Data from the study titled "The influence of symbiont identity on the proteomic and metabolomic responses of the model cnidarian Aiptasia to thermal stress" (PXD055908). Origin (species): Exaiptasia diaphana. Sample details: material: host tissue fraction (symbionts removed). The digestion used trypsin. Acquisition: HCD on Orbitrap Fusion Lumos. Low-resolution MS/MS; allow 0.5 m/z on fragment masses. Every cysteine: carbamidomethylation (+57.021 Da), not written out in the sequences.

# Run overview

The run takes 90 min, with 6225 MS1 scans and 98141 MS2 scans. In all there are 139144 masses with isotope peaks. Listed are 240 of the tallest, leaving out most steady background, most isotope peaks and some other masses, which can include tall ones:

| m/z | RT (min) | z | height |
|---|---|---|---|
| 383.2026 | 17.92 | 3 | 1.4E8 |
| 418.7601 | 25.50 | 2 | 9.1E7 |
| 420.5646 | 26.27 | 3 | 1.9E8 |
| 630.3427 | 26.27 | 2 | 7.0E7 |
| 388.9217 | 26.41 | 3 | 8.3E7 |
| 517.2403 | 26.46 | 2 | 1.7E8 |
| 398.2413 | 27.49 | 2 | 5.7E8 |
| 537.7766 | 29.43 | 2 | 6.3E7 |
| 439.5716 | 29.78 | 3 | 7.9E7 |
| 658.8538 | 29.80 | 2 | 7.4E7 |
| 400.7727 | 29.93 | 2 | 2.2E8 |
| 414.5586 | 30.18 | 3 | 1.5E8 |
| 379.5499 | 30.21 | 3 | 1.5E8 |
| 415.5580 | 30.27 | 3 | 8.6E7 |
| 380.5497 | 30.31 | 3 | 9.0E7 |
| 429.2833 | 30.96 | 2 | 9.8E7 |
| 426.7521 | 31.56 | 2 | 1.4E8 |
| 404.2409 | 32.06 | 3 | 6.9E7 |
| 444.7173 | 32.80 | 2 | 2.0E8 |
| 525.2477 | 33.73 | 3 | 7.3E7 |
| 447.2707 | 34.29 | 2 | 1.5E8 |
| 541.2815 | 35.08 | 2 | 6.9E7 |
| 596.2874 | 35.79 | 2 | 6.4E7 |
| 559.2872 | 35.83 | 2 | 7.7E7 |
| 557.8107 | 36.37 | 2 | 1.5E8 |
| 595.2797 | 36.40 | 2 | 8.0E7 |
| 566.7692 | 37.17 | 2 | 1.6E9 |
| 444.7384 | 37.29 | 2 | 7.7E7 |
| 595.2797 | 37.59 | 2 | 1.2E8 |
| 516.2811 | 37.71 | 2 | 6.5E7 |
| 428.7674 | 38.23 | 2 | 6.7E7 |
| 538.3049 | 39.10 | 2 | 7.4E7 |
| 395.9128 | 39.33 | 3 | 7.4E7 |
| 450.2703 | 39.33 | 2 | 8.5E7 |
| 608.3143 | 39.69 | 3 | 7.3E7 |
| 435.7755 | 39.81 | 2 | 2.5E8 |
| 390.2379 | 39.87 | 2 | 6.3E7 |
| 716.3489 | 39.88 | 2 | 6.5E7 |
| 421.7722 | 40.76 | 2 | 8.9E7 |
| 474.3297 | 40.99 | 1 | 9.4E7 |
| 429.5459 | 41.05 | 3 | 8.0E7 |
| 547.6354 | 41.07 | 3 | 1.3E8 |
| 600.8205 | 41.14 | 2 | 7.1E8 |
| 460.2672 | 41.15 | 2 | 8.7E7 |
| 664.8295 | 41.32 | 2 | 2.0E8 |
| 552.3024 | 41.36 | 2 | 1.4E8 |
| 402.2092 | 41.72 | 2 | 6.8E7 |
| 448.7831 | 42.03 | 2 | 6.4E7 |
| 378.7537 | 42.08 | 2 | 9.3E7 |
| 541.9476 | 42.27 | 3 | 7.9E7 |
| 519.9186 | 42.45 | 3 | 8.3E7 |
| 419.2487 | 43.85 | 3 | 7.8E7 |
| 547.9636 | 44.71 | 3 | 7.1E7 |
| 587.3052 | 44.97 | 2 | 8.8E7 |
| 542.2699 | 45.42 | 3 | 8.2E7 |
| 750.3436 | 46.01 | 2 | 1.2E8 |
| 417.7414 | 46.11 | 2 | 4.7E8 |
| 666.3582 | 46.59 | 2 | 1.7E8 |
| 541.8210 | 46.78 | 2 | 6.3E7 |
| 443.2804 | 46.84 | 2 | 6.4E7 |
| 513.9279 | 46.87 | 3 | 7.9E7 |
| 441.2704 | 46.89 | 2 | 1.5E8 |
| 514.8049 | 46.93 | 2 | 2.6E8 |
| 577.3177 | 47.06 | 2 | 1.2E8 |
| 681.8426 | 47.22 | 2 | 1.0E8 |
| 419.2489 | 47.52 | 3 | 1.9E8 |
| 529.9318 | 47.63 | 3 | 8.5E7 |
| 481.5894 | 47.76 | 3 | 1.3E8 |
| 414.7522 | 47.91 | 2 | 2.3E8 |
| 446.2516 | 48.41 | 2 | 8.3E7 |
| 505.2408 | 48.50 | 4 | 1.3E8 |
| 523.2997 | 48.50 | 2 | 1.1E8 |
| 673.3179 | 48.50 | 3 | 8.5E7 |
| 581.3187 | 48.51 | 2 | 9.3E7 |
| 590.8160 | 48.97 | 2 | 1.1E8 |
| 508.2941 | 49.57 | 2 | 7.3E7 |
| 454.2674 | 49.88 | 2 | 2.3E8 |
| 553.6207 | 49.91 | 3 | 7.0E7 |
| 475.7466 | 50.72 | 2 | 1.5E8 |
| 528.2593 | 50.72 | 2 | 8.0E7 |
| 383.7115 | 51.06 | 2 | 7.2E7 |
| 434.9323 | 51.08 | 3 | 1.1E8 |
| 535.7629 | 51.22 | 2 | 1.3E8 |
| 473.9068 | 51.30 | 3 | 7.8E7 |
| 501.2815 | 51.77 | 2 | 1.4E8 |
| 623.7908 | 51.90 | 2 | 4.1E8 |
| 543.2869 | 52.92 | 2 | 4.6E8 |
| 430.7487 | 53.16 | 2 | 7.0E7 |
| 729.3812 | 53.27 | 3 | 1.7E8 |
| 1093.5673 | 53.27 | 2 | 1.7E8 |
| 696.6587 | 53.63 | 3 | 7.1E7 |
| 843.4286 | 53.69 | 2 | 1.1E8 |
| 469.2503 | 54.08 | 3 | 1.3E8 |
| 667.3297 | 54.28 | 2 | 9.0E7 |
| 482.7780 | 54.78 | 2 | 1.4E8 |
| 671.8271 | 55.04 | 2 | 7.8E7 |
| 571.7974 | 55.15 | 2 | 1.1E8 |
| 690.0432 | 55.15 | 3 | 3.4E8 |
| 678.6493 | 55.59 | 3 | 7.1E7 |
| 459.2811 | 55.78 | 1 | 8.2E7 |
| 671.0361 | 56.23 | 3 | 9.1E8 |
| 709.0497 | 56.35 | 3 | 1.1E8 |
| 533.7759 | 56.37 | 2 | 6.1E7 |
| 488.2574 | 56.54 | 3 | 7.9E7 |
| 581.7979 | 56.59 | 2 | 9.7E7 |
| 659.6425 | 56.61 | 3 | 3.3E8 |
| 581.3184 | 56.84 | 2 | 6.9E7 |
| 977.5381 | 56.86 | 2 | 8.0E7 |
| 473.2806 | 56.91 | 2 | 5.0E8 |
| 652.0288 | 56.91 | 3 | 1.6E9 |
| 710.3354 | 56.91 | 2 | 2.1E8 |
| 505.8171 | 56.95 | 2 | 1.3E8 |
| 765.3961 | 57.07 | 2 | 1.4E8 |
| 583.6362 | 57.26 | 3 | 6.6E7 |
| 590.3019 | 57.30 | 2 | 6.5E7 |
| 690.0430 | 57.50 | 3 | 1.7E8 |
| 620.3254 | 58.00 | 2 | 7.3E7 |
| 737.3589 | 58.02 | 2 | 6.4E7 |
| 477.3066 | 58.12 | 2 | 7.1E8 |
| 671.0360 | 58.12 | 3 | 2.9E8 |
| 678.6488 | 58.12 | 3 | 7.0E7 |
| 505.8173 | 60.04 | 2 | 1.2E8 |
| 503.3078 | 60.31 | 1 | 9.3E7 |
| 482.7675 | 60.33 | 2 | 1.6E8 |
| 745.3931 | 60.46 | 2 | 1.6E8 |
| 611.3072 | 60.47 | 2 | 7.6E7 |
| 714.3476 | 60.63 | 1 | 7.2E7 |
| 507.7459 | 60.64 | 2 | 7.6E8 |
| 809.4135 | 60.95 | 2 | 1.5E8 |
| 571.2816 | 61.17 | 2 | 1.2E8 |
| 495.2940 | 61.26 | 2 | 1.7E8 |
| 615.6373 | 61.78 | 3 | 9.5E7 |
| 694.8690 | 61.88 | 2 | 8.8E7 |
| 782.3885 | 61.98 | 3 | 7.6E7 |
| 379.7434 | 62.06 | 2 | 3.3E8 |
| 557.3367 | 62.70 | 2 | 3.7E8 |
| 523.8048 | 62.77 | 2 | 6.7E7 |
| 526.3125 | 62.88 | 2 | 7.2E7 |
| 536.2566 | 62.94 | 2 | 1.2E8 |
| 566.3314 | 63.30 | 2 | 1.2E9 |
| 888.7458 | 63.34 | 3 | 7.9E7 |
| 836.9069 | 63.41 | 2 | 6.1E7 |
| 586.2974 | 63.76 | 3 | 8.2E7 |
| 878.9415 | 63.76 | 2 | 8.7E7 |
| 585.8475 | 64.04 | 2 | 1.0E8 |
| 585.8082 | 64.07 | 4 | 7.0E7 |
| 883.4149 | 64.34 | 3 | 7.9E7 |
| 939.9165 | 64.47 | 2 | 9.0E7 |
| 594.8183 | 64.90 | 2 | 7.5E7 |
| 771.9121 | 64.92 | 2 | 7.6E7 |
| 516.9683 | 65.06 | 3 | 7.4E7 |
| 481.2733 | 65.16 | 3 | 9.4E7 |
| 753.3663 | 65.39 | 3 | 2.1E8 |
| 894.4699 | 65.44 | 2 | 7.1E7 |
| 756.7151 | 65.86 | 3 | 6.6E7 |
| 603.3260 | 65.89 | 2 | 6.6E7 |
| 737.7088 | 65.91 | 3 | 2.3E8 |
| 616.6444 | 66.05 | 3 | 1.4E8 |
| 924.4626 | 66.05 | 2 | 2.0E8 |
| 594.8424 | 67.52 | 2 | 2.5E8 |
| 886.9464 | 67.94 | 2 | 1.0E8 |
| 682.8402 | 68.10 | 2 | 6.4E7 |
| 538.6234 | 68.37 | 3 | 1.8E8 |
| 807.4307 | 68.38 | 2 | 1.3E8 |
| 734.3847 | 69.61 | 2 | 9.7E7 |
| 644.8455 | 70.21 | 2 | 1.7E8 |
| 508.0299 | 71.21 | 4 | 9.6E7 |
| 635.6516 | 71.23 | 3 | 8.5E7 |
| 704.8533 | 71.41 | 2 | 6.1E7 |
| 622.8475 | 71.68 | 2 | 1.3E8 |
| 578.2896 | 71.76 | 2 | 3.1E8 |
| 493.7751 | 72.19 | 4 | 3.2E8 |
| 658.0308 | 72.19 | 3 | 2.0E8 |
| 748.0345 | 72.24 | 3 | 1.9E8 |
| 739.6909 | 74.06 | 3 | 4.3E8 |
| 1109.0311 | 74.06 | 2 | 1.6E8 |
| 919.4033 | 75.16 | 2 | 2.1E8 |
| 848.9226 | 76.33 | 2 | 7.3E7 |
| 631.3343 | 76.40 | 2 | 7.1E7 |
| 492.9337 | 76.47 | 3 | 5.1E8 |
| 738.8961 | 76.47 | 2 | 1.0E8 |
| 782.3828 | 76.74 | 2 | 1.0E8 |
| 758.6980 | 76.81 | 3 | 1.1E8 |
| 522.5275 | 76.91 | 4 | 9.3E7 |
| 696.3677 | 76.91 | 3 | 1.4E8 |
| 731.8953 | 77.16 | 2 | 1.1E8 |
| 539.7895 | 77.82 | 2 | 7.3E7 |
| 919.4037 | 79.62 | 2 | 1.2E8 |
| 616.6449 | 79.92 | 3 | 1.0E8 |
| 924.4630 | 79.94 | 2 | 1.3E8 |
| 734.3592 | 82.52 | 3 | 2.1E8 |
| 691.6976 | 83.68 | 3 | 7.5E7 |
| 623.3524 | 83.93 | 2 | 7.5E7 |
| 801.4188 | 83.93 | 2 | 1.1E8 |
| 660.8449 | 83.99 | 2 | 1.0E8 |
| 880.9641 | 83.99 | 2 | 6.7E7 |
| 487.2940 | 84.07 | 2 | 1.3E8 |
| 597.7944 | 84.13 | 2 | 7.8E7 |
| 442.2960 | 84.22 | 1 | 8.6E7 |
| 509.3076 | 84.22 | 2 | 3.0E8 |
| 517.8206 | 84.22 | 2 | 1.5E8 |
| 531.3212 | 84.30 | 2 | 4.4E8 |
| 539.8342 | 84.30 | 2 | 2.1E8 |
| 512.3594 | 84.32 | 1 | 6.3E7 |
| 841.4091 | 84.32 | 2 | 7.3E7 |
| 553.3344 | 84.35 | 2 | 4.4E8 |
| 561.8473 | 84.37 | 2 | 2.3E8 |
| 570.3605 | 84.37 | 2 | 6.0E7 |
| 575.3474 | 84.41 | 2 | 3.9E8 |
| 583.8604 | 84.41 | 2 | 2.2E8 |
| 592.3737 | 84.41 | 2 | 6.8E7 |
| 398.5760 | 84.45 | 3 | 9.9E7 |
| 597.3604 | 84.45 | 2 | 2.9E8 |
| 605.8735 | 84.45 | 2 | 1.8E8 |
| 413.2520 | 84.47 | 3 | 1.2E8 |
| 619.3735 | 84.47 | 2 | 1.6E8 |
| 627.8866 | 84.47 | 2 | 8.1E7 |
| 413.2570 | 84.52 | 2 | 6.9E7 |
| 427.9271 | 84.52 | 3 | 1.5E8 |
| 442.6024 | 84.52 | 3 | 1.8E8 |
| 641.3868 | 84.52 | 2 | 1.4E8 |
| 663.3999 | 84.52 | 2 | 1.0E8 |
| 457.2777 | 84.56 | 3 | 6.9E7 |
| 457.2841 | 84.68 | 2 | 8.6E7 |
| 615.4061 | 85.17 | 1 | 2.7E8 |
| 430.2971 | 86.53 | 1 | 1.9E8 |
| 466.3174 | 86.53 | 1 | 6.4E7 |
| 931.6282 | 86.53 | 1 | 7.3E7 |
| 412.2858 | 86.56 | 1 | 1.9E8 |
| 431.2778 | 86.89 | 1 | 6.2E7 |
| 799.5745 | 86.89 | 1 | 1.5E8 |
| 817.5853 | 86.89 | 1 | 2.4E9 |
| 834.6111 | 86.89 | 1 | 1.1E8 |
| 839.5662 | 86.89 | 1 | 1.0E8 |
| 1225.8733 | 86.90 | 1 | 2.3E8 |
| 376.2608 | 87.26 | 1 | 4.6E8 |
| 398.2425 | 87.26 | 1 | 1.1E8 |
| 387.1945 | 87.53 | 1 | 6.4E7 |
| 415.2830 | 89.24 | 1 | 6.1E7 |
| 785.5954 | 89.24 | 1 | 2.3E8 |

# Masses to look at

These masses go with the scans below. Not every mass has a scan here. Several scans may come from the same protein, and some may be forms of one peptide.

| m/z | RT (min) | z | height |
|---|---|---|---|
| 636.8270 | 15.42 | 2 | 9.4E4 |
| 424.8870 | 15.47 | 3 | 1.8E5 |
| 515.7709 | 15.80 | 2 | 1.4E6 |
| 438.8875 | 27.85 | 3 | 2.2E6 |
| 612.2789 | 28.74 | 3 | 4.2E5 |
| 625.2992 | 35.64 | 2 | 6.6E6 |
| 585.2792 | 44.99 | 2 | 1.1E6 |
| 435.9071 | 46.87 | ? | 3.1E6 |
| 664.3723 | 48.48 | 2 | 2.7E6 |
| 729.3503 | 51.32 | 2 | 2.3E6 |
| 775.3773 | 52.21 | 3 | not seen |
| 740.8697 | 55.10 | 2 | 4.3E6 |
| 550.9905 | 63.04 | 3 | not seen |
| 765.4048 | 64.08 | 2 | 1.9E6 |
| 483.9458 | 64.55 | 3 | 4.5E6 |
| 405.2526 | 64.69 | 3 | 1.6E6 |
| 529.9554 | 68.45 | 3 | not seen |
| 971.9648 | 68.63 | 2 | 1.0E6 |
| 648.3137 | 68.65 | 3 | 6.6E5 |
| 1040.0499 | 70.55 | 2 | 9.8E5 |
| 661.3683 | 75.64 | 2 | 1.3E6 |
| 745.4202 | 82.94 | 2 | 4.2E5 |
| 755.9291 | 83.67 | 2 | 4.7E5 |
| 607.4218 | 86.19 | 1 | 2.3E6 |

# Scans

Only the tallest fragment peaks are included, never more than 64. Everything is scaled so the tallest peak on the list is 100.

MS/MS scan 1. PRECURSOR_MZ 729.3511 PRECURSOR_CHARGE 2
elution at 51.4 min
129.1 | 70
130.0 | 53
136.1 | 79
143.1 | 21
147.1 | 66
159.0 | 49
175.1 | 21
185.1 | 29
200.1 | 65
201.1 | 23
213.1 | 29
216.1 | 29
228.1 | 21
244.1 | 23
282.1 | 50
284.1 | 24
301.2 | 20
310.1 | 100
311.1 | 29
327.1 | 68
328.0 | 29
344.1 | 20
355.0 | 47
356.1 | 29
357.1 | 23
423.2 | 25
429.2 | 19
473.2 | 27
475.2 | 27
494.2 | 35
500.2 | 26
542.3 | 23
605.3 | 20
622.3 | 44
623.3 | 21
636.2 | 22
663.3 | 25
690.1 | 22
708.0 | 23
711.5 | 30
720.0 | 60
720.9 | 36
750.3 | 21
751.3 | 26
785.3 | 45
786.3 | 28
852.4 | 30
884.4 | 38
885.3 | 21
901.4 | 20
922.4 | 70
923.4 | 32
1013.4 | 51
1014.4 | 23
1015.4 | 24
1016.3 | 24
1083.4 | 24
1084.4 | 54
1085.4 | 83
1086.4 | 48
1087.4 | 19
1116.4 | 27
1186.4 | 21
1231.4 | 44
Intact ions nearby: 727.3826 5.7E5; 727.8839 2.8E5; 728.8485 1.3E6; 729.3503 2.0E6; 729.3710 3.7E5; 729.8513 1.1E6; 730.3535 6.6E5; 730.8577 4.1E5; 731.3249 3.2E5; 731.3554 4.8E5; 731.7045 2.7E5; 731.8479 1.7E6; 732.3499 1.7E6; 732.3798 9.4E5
Assignment: ASNTAEVYFDNVK (0.99)
Source protein: Very long-chain specific acyl-CoA dehydrogenase, mitochondrial (A0A913Y3D3)
Labelled peaks: 129.1 = y1-H2O, 136.1 = immonium Y, 147.1 = y1, 159.0 = b2, 228.1 = y2-H2O, 475.2 = y4, 605.3 = y5-NH3, 622.3 = y5, 623.3 = y5 13C, 720.0 = prec-H2O++, 785.3 = y6, 786.3 = y6 13C, 884.4 = y7, 885.3 = y7 13C, 1013.4 = y8, 1014.4 = y8 13C, 1084.4 = y9

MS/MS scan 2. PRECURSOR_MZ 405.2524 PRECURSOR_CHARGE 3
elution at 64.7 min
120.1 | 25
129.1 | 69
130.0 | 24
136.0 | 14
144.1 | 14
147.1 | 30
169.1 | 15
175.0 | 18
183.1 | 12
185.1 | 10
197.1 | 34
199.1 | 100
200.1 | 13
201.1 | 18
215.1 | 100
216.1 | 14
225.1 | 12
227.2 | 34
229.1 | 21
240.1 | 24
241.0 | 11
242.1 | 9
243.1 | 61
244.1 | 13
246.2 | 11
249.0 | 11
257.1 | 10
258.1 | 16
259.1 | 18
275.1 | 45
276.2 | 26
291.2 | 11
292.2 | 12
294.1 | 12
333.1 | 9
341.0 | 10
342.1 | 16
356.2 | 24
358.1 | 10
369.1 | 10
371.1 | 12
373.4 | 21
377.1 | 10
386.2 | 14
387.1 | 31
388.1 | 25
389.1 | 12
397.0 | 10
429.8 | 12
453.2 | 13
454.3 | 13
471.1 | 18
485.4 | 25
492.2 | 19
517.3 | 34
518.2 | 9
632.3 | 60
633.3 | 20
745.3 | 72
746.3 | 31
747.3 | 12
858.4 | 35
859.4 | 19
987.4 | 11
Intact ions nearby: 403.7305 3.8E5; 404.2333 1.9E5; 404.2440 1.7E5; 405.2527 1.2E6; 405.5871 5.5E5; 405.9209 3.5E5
Assignment: LLEILDLEKK (0.99)
Source protein: DEK-C domain-containing protein (A0A913Y948)
Labelled peaks: 129.1 = y1-H2O, 147.1 = y1, 199.1 = a2, 227.2 = b2, 257.1 = y2-H2O, 258.1 = y2-NH3, 259.1 = y4++, 275.1 = y2, 292.2 = b5++, 356.2 = b3, 373.4 = y6++, 386.2 = y3-H2O, 429.8 = y7++, 517.3 = y4, 518.2 = y4 13C, 632.3 = y5, 633.3 = y5 13C, 745.3 = y6, 746.3 = y6 13C, 858.4 = y7, 859.4 = y7 13C

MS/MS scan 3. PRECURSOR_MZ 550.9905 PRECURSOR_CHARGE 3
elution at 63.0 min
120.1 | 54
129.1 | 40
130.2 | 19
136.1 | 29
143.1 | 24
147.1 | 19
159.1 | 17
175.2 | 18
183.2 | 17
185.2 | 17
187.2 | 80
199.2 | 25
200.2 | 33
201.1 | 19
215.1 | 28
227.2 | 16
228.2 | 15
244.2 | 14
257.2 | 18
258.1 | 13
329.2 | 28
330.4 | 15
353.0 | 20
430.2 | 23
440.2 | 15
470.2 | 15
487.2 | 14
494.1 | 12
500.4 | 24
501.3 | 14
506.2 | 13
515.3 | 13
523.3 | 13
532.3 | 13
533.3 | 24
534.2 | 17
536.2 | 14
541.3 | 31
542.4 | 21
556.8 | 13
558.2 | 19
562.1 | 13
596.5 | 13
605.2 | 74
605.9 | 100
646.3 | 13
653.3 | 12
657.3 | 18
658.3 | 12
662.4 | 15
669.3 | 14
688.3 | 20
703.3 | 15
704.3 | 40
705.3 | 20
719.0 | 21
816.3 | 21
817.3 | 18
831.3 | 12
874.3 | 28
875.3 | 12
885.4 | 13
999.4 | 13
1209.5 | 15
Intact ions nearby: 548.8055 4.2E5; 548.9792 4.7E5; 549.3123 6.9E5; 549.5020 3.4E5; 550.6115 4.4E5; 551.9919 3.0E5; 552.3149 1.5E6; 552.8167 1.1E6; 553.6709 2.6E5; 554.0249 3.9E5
Assignment: TINIPLNDIVKPGTR (0.99)
Source protein: J domain-containing protein (A0A913X3V9)
Labelled peaks: 175.2 = y1, 187.2 = a2, 215.1 = b2, 329.2 = b3, 430.2 = y4, 500.4 = y9++, 541.3 = y5-NH3, 556.8 = y10++, 558.2 = y5, 605.2 = y11++, 657.3 = y6, 688.3 = b13++, 719.0 = y13++, 885.4 = y8, 999.4 = y9, 1209.5 = y11

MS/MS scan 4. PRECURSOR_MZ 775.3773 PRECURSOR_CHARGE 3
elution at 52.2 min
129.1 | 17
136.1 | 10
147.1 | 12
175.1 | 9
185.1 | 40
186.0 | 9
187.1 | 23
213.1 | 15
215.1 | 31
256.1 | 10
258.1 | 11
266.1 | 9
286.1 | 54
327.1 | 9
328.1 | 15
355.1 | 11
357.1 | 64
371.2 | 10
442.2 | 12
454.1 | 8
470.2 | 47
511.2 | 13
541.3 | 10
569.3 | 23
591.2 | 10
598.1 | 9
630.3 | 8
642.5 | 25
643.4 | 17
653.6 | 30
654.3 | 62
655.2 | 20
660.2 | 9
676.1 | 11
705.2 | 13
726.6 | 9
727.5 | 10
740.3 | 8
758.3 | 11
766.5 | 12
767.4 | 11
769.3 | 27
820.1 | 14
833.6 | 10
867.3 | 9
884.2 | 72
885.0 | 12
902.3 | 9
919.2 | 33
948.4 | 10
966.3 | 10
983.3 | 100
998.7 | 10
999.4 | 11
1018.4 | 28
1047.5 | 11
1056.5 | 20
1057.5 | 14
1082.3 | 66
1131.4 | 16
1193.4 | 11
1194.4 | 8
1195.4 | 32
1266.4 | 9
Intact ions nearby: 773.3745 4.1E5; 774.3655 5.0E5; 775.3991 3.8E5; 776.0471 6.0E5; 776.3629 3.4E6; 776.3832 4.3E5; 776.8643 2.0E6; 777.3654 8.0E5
Assignment: VLDTETNVCVDNCKDSTLIK (0.99)
Source protein: Deleted in malignant brain tumors 1 protein-like (A0A913WPJ0)
Labelled peaks: 129.1 = y1-H2O, 147.1 = y1, 185.1 = a2, 187.1 = y3++, 213.1 = b2, 215.1 = b4++, 328.1 = b3, 355.1 = y3-H2O, 676.1 = y6, 726.6 = y12++, 833.6 = y14++, 884.2 = y15++, 948.4 = y16++, 999.4 = y17++, 1056.5 = y18++, 1131.4 = b10, 1193.4 = y10, 1194.4 = y10 13C

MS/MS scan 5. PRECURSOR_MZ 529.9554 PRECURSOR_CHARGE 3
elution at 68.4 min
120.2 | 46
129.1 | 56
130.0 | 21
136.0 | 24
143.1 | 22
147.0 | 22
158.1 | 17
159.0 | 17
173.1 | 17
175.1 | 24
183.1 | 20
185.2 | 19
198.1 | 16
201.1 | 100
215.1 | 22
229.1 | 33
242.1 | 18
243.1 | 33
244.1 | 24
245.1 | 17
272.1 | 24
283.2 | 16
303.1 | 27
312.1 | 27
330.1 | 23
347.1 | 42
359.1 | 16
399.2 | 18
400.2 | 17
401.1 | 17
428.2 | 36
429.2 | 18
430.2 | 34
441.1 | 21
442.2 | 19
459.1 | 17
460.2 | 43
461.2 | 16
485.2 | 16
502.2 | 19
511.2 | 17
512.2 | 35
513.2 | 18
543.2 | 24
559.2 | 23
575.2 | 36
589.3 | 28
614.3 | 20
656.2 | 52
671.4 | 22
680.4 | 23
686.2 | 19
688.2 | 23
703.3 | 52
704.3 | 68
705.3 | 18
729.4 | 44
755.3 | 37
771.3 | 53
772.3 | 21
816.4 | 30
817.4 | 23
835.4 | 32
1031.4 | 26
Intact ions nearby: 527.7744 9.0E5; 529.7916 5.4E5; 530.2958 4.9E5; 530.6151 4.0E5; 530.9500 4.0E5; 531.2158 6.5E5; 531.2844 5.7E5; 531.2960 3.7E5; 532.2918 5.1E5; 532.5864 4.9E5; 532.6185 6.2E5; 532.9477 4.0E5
Assignment: DLLKDADLDEITVK (0.99)
Source protein: DEK-C domain-containing protein (A0A913Y948)
Labelled peaks: 129.1 = y1-H2O, 147.0 = y1, 201.1 = a2, 229.1 = b2, 330.1 = y3-NH3, 347.1 = y3, 460.2 = y4, 461.2 = y4 13C, 502.2 = y9++, 589.3 = y5, 656.2 = b6, 680.4 = y12++, 686.2 = y6-H2O, 704.3 = y6, 705.3 = y6 13C, 771.3 = b7, 772.3 = b7 13C

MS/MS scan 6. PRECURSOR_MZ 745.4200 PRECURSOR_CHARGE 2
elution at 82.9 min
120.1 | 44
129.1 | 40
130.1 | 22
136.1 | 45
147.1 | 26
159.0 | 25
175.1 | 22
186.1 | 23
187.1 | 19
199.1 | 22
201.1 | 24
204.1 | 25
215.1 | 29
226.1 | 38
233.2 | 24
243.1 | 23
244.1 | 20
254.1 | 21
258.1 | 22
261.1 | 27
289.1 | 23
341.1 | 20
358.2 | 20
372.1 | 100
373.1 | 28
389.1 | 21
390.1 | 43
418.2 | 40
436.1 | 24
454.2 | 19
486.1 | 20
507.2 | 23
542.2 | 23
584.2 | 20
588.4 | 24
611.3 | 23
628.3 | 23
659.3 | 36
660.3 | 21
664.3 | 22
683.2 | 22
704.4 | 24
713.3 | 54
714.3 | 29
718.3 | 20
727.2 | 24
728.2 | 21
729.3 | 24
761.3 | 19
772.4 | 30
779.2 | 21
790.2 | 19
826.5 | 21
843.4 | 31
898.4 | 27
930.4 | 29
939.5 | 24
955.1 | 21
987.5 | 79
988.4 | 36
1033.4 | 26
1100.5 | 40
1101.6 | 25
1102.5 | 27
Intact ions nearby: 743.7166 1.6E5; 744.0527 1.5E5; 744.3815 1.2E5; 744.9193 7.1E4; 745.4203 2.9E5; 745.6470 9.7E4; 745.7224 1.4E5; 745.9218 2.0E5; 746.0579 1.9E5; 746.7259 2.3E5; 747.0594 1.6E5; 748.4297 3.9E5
Assignment: ELM[Oxidation]LGSALAAVTLGK (0.99)
Source protein: Deleted in malignant brain tumors 1 protein-like (A0A913WPJ0)
Labelled peaks: 147.1 = y1, 186.1 = y2-H2O, 204.1 = y2, 215.1 = a2, 243.1 = b2, 372.1 = b3-H2O, 373.1 = b3-H2O 13C, 390.1 = b3, 418.2 = y4, 542.2 = b5-H2O, 659.3 = y7, 718.3 = b7, 772.4 = y8, 826.5 = y9-NH3, 843.4 = y9, 930.4 = y10, 987.5 = y11, 988.4 = y11 13C, 1100.5 = y12, 1101.6 = y12 13C

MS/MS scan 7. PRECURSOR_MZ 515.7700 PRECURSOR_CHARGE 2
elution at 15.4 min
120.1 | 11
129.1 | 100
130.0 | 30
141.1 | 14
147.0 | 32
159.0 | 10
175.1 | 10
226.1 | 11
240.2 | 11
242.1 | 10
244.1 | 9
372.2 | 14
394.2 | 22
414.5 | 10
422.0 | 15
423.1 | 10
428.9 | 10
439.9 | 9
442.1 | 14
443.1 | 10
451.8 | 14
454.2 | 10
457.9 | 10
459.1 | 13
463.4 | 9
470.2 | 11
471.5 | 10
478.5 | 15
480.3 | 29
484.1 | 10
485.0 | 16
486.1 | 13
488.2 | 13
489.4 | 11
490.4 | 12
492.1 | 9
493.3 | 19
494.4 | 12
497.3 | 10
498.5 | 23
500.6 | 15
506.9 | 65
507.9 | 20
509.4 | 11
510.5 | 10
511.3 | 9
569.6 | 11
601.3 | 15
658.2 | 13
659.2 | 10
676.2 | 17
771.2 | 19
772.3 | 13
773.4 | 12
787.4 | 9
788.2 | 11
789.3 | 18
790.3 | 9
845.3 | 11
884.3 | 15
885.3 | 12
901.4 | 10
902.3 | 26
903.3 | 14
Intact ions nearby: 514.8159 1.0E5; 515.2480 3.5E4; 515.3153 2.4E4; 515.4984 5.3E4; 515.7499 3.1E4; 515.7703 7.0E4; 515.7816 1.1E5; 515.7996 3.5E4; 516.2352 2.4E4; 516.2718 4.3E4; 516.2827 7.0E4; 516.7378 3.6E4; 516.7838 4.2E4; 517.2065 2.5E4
Assignment: QNYHDILK (0.75); or KDYARYSK (0.05)
Source protein: phosphatidylinositol-3,4,5-trisphosphate 5-phosphatase (A0A913YKC3), if the peptide is right
Labelled peaks (top candidate): 129.1 = y1-H2O, 147.0 = y1, 226.1 = b2-NH3, 242.1 = y2-H2O, 451.8 = y7++, 470.2 = y4-H2O, 488.2 = y4, 506.9 = prec-H2O++, 658.2 = b5, 771.2 = b6, 788.2 = y6, 884.3 = b7, 902.3 = y7, 903.3 = y7 13C

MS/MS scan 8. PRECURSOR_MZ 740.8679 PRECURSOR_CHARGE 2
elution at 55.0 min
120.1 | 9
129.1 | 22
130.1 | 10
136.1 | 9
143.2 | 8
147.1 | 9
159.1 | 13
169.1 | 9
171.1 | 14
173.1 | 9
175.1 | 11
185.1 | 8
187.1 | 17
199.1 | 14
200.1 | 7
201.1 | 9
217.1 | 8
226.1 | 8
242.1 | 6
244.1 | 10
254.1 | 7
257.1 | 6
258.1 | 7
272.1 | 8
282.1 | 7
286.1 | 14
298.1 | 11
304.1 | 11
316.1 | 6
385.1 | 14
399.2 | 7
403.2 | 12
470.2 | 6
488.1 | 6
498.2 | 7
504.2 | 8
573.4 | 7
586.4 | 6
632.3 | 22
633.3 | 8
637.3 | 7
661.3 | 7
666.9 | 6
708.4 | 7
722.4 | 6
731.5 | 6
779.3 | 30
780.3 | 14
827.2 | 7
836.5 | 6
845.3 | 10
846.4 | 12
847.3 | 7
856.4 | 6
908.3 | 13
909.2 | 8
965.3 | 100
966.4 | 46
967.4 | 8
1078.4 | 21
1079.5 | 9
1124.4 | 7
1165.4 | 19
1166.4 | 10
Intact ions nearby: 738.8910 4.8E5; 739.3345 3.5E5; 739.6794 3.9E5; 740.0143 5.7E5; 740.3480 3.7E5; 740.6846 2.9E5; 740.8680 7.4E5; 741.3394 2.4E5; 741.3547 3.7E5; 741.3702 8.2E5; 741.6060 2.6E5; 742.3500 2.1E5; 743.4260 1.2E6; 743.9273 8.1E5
Assignment: VSESIGEFGATVER (0.99)
Source protein: Very long-chain specific acyl-CoA dehydrogenase, mitochondrial (A0A913Y3D3)
Labelled peaks: 120.1 = immonium F, 159.1 = a2, 169.1 = b2-H2O, 175.1 = y1, 187.1 = b2, 286.1 = y2-H2O, 298.1 = b3-H2O, 304.1 = y2, 316.1 = b3, 385.1 = b4-H2O or y3-H2O, 403.2 = b4 or y3, 488.1 = a5, 498.2 = b5-H2O, 504.2 = y4, 632.3 = y6, 633.3 = y6 13C, 779.3 = y7, 780.3 = y7 13C, 908.3 = y8, 909.2 = y8 13C, 965.3 = y9, 966.4 = y9 13C, 1078.4 = y10 or b11, 1165.4 = y11, 1166.4 = y11 13C

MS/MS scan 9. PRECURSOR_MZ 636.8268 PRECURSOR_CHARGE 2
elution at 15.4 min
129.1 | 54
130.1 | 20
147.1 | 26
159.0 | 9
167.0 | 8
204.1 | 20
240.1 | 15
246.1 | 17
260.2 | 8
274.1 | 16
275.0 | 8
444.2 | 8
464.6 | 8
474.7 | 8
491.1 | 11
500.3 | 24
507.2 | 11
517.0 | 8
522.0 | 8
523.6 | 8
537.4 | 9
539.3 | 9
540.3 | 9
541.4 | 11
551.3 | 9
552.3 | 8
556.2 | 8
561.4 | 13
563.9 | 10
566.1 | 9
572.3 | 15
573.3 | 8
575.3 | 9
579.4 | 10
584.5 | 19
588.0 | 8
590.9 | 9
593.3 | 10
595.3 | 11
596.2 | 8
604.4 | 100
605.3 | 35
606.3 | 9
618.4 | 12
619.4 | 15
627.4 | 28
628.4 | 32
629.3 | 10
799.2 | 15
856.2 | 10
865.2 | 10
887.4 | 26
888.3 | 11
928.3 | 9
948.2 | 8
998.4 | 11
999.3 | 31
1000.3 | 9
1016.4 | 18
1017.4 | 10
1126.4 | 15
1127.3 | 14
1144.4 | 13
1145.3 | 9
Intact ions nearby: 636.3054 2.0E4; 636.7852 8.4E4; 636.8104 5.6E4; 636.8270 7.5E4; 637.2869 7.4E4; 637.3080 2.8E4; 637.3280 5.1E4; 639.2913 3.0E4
Assignment: KQEPTNDELAK (0.95)
Source protein: DEK-C domain-containing protein (A0A913Y948)
Labelled peaks: 129.1 = y1-H2O or b2++, 147.1 = y1, 240.1 = b2-NH3, 444.2 = y8++, 563.9 = b10++ or y10-H2O++, 575.3 = y5, 887.4 = y8, 888.3 = y8 13C, 998.4 = y9-H2O, 1016.4 = y9, 1017.4 = y9 13C, 1126.4 = b10, 1144.4 = y10, 1145.3 = y10 13C

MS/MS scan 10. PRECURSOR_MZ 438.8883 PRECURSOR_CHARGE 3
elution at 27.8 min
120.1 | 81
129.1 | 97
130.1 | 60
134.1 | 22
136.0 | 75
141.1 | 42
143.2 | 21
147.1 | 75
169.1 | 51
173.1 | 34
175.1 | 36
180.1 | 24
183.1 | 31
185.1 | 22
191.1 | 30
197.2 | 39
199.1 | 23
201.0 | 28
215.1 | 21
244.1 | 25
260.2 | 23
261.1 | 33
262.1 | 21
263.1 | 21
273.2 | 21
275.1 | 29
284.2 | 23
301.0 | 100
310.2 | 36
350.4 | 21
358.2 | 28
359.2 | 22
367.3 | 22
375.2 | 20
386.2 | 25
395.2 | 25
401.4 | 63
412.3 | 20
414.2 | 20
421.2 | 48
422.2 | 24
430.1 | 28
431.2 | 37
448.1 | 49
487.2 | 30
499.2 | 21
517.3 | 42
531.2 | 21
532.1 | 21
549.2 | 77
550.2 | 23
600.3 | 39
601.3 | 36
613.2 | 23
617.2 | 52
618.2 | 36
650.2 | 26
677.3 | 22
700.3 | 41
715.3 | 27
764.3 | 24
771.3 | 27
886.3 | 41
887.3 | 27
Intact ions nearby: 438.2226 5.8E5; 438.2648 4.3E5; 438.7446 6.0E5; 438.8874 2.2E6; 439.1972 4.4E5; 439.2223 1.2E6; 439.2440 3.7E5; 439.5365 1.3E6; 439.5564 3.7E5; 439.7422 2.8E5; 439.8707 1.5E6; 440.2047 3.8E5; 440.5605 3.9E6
Assignment: IPAFDASNSHGAK (0.99)
Source protein: heme oxygenase (biliverdin-producing) (A0A913XLP4)
Labelled peaks: 120.1 = immonium F, 129.1 = y1-H2O, 147.1 = y1, 183.1 = a2, 201.0 = y2-NH3, 275.1 = y3, 386.2 = y8++, 401.4 = y12+++, 412.3 = y4, 499.2 = y5, 517.3 = y10++, 549.2 = b11++, 613.2 = y6, 700.3 = y7, 771.3 = y8, 886.3 = y9, 887.3 = y9 13C

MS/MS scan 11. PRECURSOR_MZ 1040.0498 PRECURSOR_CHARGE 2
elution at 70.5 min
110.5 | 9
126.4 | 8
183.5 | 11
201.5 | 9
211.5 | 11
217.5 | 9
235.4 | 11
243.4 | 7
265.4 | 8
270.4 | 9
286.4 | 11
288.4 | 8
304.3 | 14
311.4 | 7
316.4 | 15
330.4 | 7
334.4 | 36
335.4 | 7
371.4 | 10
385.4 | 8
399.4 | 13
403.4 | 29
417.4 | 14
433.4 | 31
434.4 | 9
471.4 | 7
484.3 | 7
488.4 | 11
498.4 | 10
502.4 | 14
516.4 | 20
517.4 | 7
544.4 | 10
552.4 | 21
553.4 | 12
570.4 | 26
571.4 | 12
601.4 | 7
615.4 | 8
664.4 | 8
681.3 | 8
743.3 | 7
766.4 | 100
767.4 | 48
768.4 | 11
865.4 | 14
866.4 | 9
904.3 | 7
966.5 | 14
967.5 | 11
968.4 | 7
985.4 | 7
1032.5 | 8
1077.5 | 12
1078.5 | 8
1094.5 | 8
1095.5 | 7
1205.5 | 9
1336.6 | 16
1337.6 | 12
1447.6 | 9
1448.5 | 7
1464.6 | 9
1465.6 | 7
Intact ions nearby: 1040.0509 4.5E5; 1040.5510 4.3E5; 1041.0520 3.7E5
Assignment: ISSEVVQNQQTVPVHPLGF (0.99)
Source protein: Very long-chain specific acyl-CoA dehydrogenase, mitochondrial (A0A913Y3D3)
Labelled peaks: 270.4 = b3-H2O, 288.4 = b3, 399.4 = b4-H2O, 417.4 = b4, 433.4 = y4, 434.4 = y4 13C, 488.4 = a5, 498.4 = b5-H2O, 516.4 = b5, 517.4 = b5 13C, 552.4 = y5-H2O, 570.4 = y5, 571.4 = y5 13C, 615.4 = b6, 743.3 = b7, 766.4 = y7, 767.4 = y7 13C, 865.4 = y8, 866.4 = y8 13C, 966.5 = y9, 985.4 = b9, 1094.5 = y10, 1336.6 = y12, 1337.6 = y12 13C, 1464.6 = y13, 1465.6 = y13 13C

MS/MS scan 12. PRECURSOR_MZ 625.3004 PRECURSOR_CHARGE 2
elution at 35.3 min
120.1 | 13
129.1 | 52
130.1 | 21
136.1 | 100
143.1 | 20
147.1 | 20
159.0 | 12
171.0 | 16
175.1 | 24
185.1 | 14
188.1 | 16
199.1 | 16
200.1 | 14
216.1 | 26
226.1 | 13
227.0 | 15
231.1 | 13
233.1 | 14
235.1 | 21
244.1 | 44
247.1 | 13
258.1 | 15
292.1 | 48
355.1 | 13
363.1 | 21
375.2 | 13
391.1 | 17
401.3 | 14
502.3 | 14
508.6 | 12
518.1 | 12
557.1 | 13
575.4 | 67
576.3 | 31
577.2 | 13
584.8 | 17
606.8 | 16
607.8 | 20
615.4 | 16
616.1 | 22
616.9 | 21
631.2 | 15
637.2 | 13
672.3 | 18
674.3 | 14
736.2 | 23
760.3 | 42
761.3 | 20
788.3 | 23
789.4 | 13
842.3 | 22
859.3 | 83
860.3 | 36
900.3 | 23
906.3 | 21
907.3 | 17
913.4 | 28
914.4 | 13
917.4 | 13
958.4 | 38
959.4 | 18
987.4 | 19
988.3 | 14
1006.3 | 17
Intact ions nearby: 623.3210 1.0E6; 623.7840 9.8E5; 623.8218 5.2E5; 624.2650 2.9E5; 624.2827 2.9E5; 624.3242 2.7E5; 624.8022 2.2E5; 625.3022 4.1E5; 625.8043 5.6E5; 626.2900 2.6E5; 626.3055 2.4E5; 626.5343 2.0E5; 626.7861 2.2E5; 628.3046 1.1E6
Assignment: AGYVVEEEEPK (0.99)
Source protein: heme oxygenase (biliverdin-producing) (A0A913XLP4)
Labelled peaks: 129.1 = b2, 136.1 = immonium Y, 147.1 = y1, 226.1 = y2-H2O, 227.0 = y2-NH3, 244.1 = y2, 292.1 = b3, 363.1 = a4, 391.1 = b4, 502.3 = y4, 616.1 = prec-H2O++, 631.2 = y5, 760.3 = y6, 761.3 = y6 13C, 842.3 = y7-NH3, 859.3 = y7, 860.3 = y7 13C, 958.4 = y8, 959.4 = y8 13C, 1006.3 = b9

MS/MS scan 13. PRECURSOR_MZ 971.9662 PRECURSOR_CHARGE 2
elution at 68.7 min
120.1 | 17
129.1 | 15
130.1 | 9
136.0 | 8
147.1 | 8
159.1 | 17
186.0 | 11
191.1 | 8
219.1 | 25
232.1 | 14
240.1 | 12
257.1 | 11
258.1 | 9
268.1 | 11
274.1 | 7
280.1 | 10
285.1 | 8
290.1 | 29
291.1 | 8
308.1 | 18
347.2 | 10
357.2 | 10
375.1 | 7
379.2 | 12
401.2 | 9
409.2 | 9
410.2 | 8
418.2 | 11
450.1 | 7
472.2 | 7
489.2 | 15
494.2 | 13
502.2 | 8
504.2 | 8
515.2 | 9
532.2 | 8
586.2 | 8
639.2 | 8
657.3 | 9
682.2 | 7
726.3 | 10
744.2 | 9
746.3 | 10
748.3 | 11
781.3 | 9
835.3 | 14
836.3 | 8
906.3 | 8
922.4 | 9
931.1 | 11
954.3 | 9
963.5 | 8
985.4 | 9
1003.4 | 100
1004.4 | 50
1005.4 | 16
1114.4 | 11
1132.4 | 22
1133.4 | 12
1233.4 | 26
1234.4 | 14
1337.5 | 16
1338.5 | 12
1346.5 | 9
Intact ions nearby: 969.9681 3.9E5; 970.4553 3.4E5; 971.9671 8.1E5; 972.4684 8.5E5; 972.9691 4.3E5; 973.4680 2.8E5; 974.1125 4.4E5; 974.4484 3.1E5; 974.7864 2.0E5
Assignment: FAAFCLTEPASGSDAASIK (0.99)
Source protein: Very long-chain specific acyl-CoA dehydrogenase, mitochondrial (A0A913Y3D3)
Labelled peaks: 147.1 = y1, 191.1 = a2, 219.1 = b2, 290.1 = b3, 347.2 = y3, 401.2 = y4-NH3, 409.2 = a4 or y9-H2O++, 418.2 = y4, 472.2 = y5-NH3, 489.2 = y5, 502.2 = y11++, 586.2 = y6-H2O, 682.2 = a6, 748.3 = y8, 835.3 = y9, 836.3 = y9 13C, 906.3 = y10, 922.4 = b8-H2O, 985.4 = y11-H2O, 1003.4 = y11, 1004.4 = y11 13C, 1114.4 = y12-H2O, 1132.4 = y12, 1133.4 = y12 13C, 1233.4 = y13, 1234.4 = y13 13C, 1346.5 = y14

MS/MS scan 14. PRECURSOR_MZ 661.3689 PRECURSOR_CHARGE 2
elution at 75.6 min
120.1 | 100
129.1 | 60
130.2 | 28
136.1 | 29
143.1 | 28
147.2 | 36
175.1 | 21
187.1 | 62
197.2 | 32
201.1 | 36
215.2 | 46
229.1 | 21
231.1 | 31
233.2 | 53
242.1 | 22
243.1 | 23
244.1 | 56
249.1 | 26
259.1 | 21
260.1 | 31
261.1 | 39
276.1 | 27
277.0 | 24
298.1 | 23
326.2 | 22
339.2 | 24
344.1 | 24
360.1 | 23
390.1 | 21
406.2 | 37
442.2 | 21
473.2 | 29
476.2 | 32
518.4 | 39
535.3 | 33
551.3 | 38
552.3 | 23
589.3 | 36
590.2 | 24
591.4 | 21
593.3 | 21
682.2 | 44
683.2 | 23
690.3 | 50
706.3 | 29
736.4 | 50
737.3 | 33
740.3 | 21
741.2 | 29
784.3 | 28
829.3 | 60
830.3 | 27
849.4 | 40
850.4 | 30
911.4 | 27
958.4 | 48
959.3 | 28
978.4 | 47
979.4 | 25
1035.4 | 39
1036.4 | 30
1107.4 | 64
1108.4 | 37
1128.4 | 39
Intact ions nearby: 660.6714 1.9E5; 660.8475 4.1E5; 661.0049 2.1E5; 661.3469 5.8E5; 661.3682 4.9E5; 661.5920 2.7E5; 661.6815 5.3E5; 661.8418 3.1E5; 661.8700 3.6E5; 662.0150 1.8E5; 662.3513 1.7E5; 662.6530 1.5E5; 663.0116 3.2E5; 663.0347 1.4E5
Assignment: LTEELFLSELK (0.99)
Source protein: heme oxygenase (biliverdin-producing) (A0A913XLP4)
Labelled peaks: 120.1 = immonium F, 129.1 = y1-H2O, 147.2 = y1, 187.1 = a2, 197.2 = b2-H2O, 215.2 = b2, 242.1 = y2-H2O, 243.1 = y2-NH3, 260.1 = y2, 326.2 = b3-H2O, 344.1 = b3, 473.2 = b4, 476.2 = y4, 589.3 = y5, 736.4 = y6, 849.4 = y7, 978.4 = y8, 979.4 = y8 13C, 1107.4 = y9, 1108.4 = y9 13C

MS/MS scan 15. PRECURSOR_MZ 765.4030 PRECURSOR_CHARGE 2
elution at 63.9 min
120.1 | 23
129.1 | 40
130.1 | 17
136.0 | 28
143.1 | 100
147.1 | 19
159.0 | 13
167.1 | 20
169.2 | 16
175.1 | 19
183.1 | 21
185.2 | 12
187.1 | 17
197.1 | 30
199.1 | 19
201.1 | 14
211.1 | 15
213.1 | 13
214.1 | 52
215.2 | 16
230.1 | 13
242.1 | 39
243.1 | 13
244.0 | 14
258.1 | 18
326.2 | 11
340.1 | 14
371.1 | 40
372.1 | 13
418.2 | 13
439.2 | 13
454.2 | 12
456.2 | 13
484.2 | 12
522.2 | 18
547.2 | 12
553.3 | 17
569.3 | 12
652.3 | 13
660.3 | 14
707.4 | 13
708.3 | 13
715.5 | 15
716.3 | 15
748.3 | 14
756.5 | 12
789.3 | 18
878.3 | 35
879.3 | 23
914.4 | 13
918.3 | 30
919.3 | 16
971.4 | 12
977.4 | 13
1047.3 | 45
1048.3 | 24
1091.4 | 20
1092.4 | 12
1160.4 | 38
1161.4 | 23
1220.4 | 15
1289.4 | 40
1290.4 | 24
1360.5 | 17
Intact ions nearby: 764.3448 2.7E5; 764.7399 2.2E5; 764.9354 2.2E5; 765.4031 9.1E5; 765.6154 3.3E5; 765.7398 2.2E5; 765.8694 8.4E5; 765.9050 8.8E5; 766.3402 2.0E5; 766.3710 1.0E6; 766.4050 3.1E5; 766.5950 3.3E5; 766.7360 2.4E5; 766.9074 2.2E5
Assignment: VPIENVLGGEGNGFK (0.99)
Source protein: Very long-chain specific acyl-CoA dehydrogenase, mitochondrial (A0A913Y3D3)
Labelled peaks: 120.1 = immonium F, 129.1 = y1-H2O, 147.1 = y1, 169.2 = a2, 197.1 = b2, 439.2 = b4, 522.2 = y5, 553.3 = b5, 652.3 = b6, 708.3 = y7, 748.3 = b7-NH3, 756.5 = prec-H2O++, 878.3 = y9, 977.4 = y10, 1091.4 = y11, 1092.4 = y11 13C, 1220.4 = y12

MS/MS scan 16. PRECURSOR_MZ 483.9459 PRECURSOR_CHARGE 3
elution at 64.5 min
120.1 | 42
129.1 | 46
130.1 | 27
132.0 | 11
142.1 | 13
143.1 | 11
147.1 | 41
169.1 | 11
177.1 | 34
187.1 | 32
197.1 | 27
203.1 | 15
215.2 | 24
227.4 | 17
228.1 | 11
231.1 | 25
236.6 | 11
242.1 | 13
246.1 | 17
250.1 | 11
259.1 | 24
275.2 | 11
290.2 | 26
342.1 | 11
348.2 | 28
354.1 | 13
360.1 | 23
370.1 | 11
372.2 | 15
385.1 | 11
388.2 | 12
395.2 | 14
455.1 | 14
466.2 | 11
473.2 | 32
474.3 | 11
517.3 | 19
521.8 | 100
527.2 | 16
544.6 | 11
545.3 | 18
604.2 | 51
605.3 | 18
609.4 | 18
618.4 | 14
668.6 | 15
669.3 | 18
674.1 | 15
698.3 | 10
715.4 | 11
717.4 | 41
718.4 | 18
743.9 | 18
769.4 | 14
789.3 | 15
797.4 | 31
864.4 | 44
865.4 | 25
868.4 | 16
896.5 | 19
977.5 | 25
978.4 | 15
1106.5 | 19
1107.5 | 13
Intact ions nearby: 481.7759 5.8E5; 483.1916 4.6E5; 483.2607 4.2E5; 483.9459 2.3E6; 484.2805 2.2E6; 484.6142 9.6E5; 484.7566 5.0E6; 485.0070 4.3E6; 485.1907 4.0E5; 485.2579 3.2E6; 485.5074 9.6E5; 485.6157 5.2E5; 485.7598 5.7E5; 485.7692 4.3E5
Against scan 14, the neutral mass is about 128.09 Da heavier. Recurring here: scan 14's b2, b4 and y1. Moved by the same mass: scan 14's y2 to 388.2 (y3 here), y4 to 604.2 (y5 here), y5 to 717.4 (y6 here), y6 to 864.4 (y7 here), y7 to 977.5 (y8 here).
Assignment: LTEELFLSELKK (0.99)
Source protein: heme oxygenase (biliverdin-producing) (A0A913XLP4)
Labelled peaks: 120.1 = immonium F, 129.1 = y1-H2O, 147.1 = y1, 187.1 = a2, 197.1 = b2-H2O, 215.2 = b2, 259.1 = y4++, 275.2 = y2, 388.2 = y3, 455.1 = b4-H2O, 473.2 = b4, 474.3 = b4 13C, 517.3 = y4, 604.2 = y5, 605.3 = y5 13C, 618.4 = y10++, 669.3 = y11++, 717.4 = y6, 718.4 = y6 13C, 864.4 = y7, 865.4 = y7 13C, 977.5 = y8, 978.4 = y8 13C, 1106.5 = y9, 1107.5 = y9 13C

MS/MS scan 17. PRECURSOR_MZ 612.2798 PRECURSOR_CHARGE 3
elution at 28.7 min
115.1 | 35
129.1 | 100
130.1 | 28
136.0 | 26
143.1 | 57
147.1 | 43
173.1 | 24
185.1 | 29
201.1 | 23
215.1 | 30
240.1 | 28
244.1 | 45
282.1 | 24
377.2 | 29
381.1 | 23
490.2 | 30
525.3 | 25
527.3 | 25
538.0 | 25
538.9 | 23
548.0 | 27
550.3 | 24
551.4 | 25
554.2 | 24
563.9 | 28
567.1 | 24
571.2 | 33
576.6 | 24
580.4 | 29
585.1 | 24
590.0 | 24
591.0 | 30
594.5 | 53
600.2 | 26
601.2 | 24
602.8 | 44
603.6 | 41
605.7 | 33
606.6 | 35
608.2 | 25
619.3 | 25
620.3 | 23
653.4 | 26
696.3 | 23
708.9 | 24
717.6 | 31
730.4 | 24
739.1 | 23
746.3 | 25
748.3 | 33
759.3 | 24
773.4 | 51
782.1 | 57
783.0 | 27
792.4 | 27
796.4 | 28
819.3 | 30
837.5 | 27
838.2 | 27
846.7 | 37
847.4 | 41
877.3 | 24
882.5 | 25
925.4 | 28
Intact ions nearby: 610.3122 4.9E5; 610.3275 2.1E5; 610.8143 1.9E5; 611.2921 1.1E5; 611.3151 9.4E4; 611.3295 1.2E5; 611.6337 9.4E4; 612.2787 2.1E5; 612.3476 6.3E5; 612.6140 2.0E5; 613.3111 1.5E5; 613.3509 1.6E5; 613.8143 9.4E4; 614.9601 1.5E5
Assignment: no confident match

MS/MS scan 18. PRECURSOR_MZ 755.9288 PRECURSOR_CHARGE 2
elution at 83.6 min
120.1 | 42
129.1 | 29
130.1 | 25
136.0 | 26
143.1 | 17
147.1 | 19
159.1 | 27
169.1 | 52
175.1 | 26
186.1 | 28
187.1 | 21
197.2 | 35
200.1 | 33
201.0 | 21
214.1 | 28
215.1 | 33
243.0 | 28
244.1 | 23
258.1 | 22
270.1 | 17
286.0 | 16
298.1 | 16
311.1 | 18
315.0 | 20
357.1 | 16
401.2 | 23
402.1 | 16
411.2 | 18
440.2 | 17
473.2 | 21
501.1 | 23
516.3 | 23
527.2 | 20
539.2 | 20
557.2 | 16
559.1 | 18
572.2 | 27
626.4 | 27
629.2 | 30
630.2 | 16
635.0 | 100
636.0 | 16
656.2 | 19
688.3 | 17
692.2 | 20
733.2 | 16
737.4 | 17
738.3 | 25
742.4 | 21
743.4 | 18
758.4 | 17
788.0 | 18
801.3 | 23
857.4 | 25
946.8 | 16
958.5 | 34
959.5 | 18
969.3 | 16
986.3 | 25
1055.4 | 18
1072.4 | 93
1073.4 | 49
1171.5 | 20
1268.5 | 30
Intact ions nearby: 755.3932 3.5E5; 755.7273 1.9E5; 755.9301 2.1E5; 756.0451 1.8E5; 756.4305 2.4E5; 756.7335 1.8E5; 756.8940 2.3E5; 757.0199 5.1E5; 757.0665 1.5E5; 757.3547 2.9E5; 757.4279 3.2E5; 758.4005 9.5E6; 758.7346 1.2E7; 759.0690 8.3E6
Assignment: LEPVNTDLIDIIR (0.99)
Source protein: Uncharacterized protein (A0A913XNH7)
Labelled peaks: 175.1 = y1, 215.1 = a2, 243.0 = b2, 270.1 = y2-H2O, 401.2 = y3, 411.2 = a4, 516.3 = y4, 629.2 = y5, 630.2 = y5 13C, 635.0 = y11++, 742.4 = y6, 857.4 = y7, 958.5 = y8, 959.5 = y8 13C, 1072.4 = y9, 1073.4 = y9 13C, 1171.5 = y10, 1268.5 = y11

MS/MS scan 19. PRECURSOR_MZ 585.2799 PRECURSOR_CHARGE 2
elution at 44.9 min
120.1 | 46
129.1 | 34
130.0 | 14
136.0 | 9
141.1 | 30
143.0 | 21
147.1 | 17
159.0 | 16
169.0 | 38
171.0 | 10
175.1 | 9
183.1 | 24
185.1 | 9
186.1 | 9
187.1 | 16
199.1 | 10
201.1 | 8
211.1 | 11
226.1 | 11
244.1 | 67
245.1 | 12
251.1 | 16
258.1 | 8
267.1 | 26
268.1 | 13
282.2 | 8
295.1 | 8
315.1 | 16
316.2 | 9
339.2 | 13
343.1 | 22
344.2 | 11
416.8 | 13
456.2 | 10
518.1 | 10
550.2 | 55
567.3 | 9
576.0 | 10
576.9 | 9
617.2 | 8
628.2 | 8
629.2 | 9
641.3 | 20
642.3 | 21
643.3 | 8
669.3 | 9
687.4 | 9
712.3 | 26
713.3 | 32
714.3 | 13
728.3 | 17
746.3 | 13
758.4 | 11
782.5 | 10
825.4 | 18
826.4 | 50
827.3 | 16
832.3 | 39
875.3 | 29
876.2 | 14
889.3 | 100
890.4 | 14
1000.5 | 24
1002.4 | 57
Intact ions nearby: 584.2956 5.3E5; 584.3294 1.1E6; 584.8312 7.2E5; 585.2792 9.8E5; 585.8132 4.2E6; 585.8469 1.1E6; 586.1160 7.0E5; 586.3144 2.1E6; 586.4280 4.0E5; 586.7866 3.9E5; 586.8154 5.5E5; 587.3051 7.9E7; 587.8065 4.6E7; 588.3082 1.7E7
Assignment: unidentified

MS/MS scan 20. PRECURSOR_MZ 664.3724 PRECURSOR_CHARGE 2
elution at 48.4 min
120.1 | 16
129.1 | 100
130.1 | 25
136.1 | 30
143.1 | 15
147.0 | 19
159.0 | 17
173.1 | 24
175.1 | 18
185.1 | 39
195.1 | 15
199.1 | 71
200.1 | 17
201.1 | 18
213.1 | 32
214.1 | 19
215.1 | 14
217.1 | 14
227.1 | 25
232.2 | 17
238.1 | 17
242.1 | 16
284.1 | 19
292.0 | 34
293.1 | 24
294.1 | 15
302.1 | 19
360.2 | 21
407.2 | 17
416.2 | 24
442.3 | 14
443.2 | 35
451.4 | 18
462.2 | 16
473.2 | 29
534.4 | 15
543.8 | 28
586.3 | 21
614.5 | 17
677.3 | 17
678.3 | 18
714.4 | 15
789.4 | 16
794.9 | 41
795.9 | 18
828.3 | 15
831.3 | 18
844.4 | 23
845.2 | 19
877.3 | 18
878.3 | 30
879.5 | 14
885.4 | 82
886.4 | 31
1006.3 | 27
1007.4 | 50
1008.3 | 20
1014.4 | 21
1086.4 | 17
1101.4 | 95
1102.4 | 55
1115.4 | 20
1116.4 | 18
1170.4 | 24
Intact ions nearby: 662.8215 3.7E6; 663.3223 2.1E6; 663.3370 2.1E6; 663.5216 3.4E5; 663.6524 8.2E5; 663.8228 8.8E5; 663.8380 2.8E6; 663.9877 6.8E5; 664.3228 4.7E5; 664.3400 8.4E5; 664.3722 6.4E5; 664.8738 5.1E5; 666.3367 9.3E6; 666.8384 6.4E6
Assignment: LISEGNQILQGR (0.99)
Source protein: Deleted in malignant brain tumors 1 protein-like (A0A913WPJ0)
Labelled peaks: 175.1 = y1, 199.1 = a2, 227.1 = b2, 232.2 = y2, 360.2 = y3, 443.2 = b4, 473.2 = y4, 586.3 = y5, 714.4 = y6, 828.3 = y7, 885.4 = y8, 886.4 = y8 13C, 1014.4 = y9, 1101.4 = y10, 1102.4 = y10 13C

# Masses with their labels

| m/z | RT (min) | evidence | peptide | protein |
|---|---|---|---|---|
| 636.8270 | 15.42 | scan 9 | KQEPTNDELAK | DEK-C domain-containing protein (A0A913Y948) |
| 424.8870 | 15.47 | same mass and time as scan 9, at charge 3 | KQEPTNDELAK | DEK-C domain-containing protein (A0A913Y948) |
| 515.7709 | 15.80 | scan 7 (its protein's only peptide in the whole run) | QNYHDILK (uncertain) | phosphatidylinositol-3,4,5-trisphosphate 5-phosphatase (A0A913YKC3), if the peptide is right (rests on one peptide) |
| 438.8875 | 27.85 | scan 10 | IPAFDASNSHGAK | heme oxygenase (biliverdin-producing) (A0A913XLP4) |
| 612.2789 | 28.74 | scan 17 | unlabelled | - |
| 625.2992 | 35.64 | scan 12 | AGYVVEEEEPK | heme oxygenase (biliverdin-producing) (A0A913XLP4) |
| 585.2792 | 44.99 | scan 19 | unlabelled | - |
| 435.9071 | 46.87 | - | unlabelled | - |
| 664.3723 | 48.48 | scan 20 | LISEGNQILQGR | Deleted in malignant brain tumors 1 protein-like (A0A913WPJ0) |
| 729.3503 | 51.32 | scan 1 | ASNTAEVYFDNVK | Very long-chain specific acyl-CoA dehydrogenase, mitochondrial (A0A913Y3D3) |
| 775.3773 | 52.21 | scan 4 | VLDTETNVCVDNCKDSTLIK | Deleted in malignant brain tumors 1 protein-like (A0A913WPJ0) |
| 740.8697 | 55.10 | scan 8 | VSESIGEFGATVER | Very long-chain specific acyl-CoA dehydrogenase, mitochondrial (A0A913Y3D3) |
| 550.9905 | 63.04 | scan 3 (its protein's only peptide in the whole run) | TINIPLNDIVKPGTR | J domain-containing protein (A0A913X3V9) (rests on one peptide) |
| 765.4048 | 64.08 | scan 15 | VPIENVLGGEGNGFK | Very long-chain specific acyl-CoA dehydrogenase, mitochondrial (A0A913Y3D3) |
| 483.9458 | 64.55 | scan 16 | LTEELFLSELKK | heme oxygenase (biliverdin-producing) (A0A913XLP4) |
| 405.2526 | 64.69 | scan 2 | LLEILDLEKK | DEK-C domain-containing protein (A0A913Y948) |
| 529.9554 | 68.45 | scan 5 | DLLKDADLDEITVK | DEK-C domain-containing protein (A0A913Y948) |
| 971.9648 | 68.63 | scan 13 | FAAFCLTEPASGSDAASIK | Very long-chain specific acyl-CoA dehydrogenase, mitochondrial (A0A913Y3D3) |
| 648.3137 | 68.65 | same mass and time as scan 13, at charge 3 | FAAFCLTEPASGSDAASIK | Very long-chain specific acyl-CoA dehydrogenase, mitochondrial (A0A913Y3D3) |
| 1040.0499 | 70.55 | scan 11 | ISSEVVQNQQTVPVHPLGF | Very long-chain specific acyl-CoA dehydrogenase, mitochondrial (A0A913Y3D3) |
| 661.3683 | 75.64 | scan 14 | LTEELFLSELK | heme oxygenase (biliverdin-producing) (A0A913XLP4) |
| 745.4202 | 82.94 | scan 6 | ELM[Oxidation]LGSALAAVTLGK | Deleted in malignant brain tumors 1 protein-like (A0A913WPJ0) |
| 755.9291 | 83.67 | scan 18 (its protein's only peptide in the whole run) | LEPVNTDLIDIIR | Uncharacterized protein (A0A913XNH7) (rests on one peptide) |
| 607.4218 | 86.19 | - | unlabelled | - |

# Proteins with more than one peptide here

- Scans 1, 8, 11, 13 and 15: 5 peptides of Very long-chain specific acyl-CoA dehydrogenase, mitochondrial (A0A913Y3D3). These scans cover residues 190-208, 283-310, 514-527 and 614-632 of its 632 residues.
- Scans 2, 5 and 9: 3 peptides of DEK-C domain-containing protein (A0A913Y948). These scans cover residues 177-186, 362-372 and 376-389 of its 425 residues.
- Scans 4, 6 and 20: 3 peptides of Deleted in malignant brain tumors 1 protein-like (A0A913WPJ0). These scans cover residues 127-138, 166-180 and 1068-1087 of its 1962 residues.
- Scans 10, 12, 14 and 16: 4 peptides of heme oxygenase (biliverdin-producing) (A0A913XLP4). These scans cover residues 26-37, 320-332 and 619-629 of its 702 residues.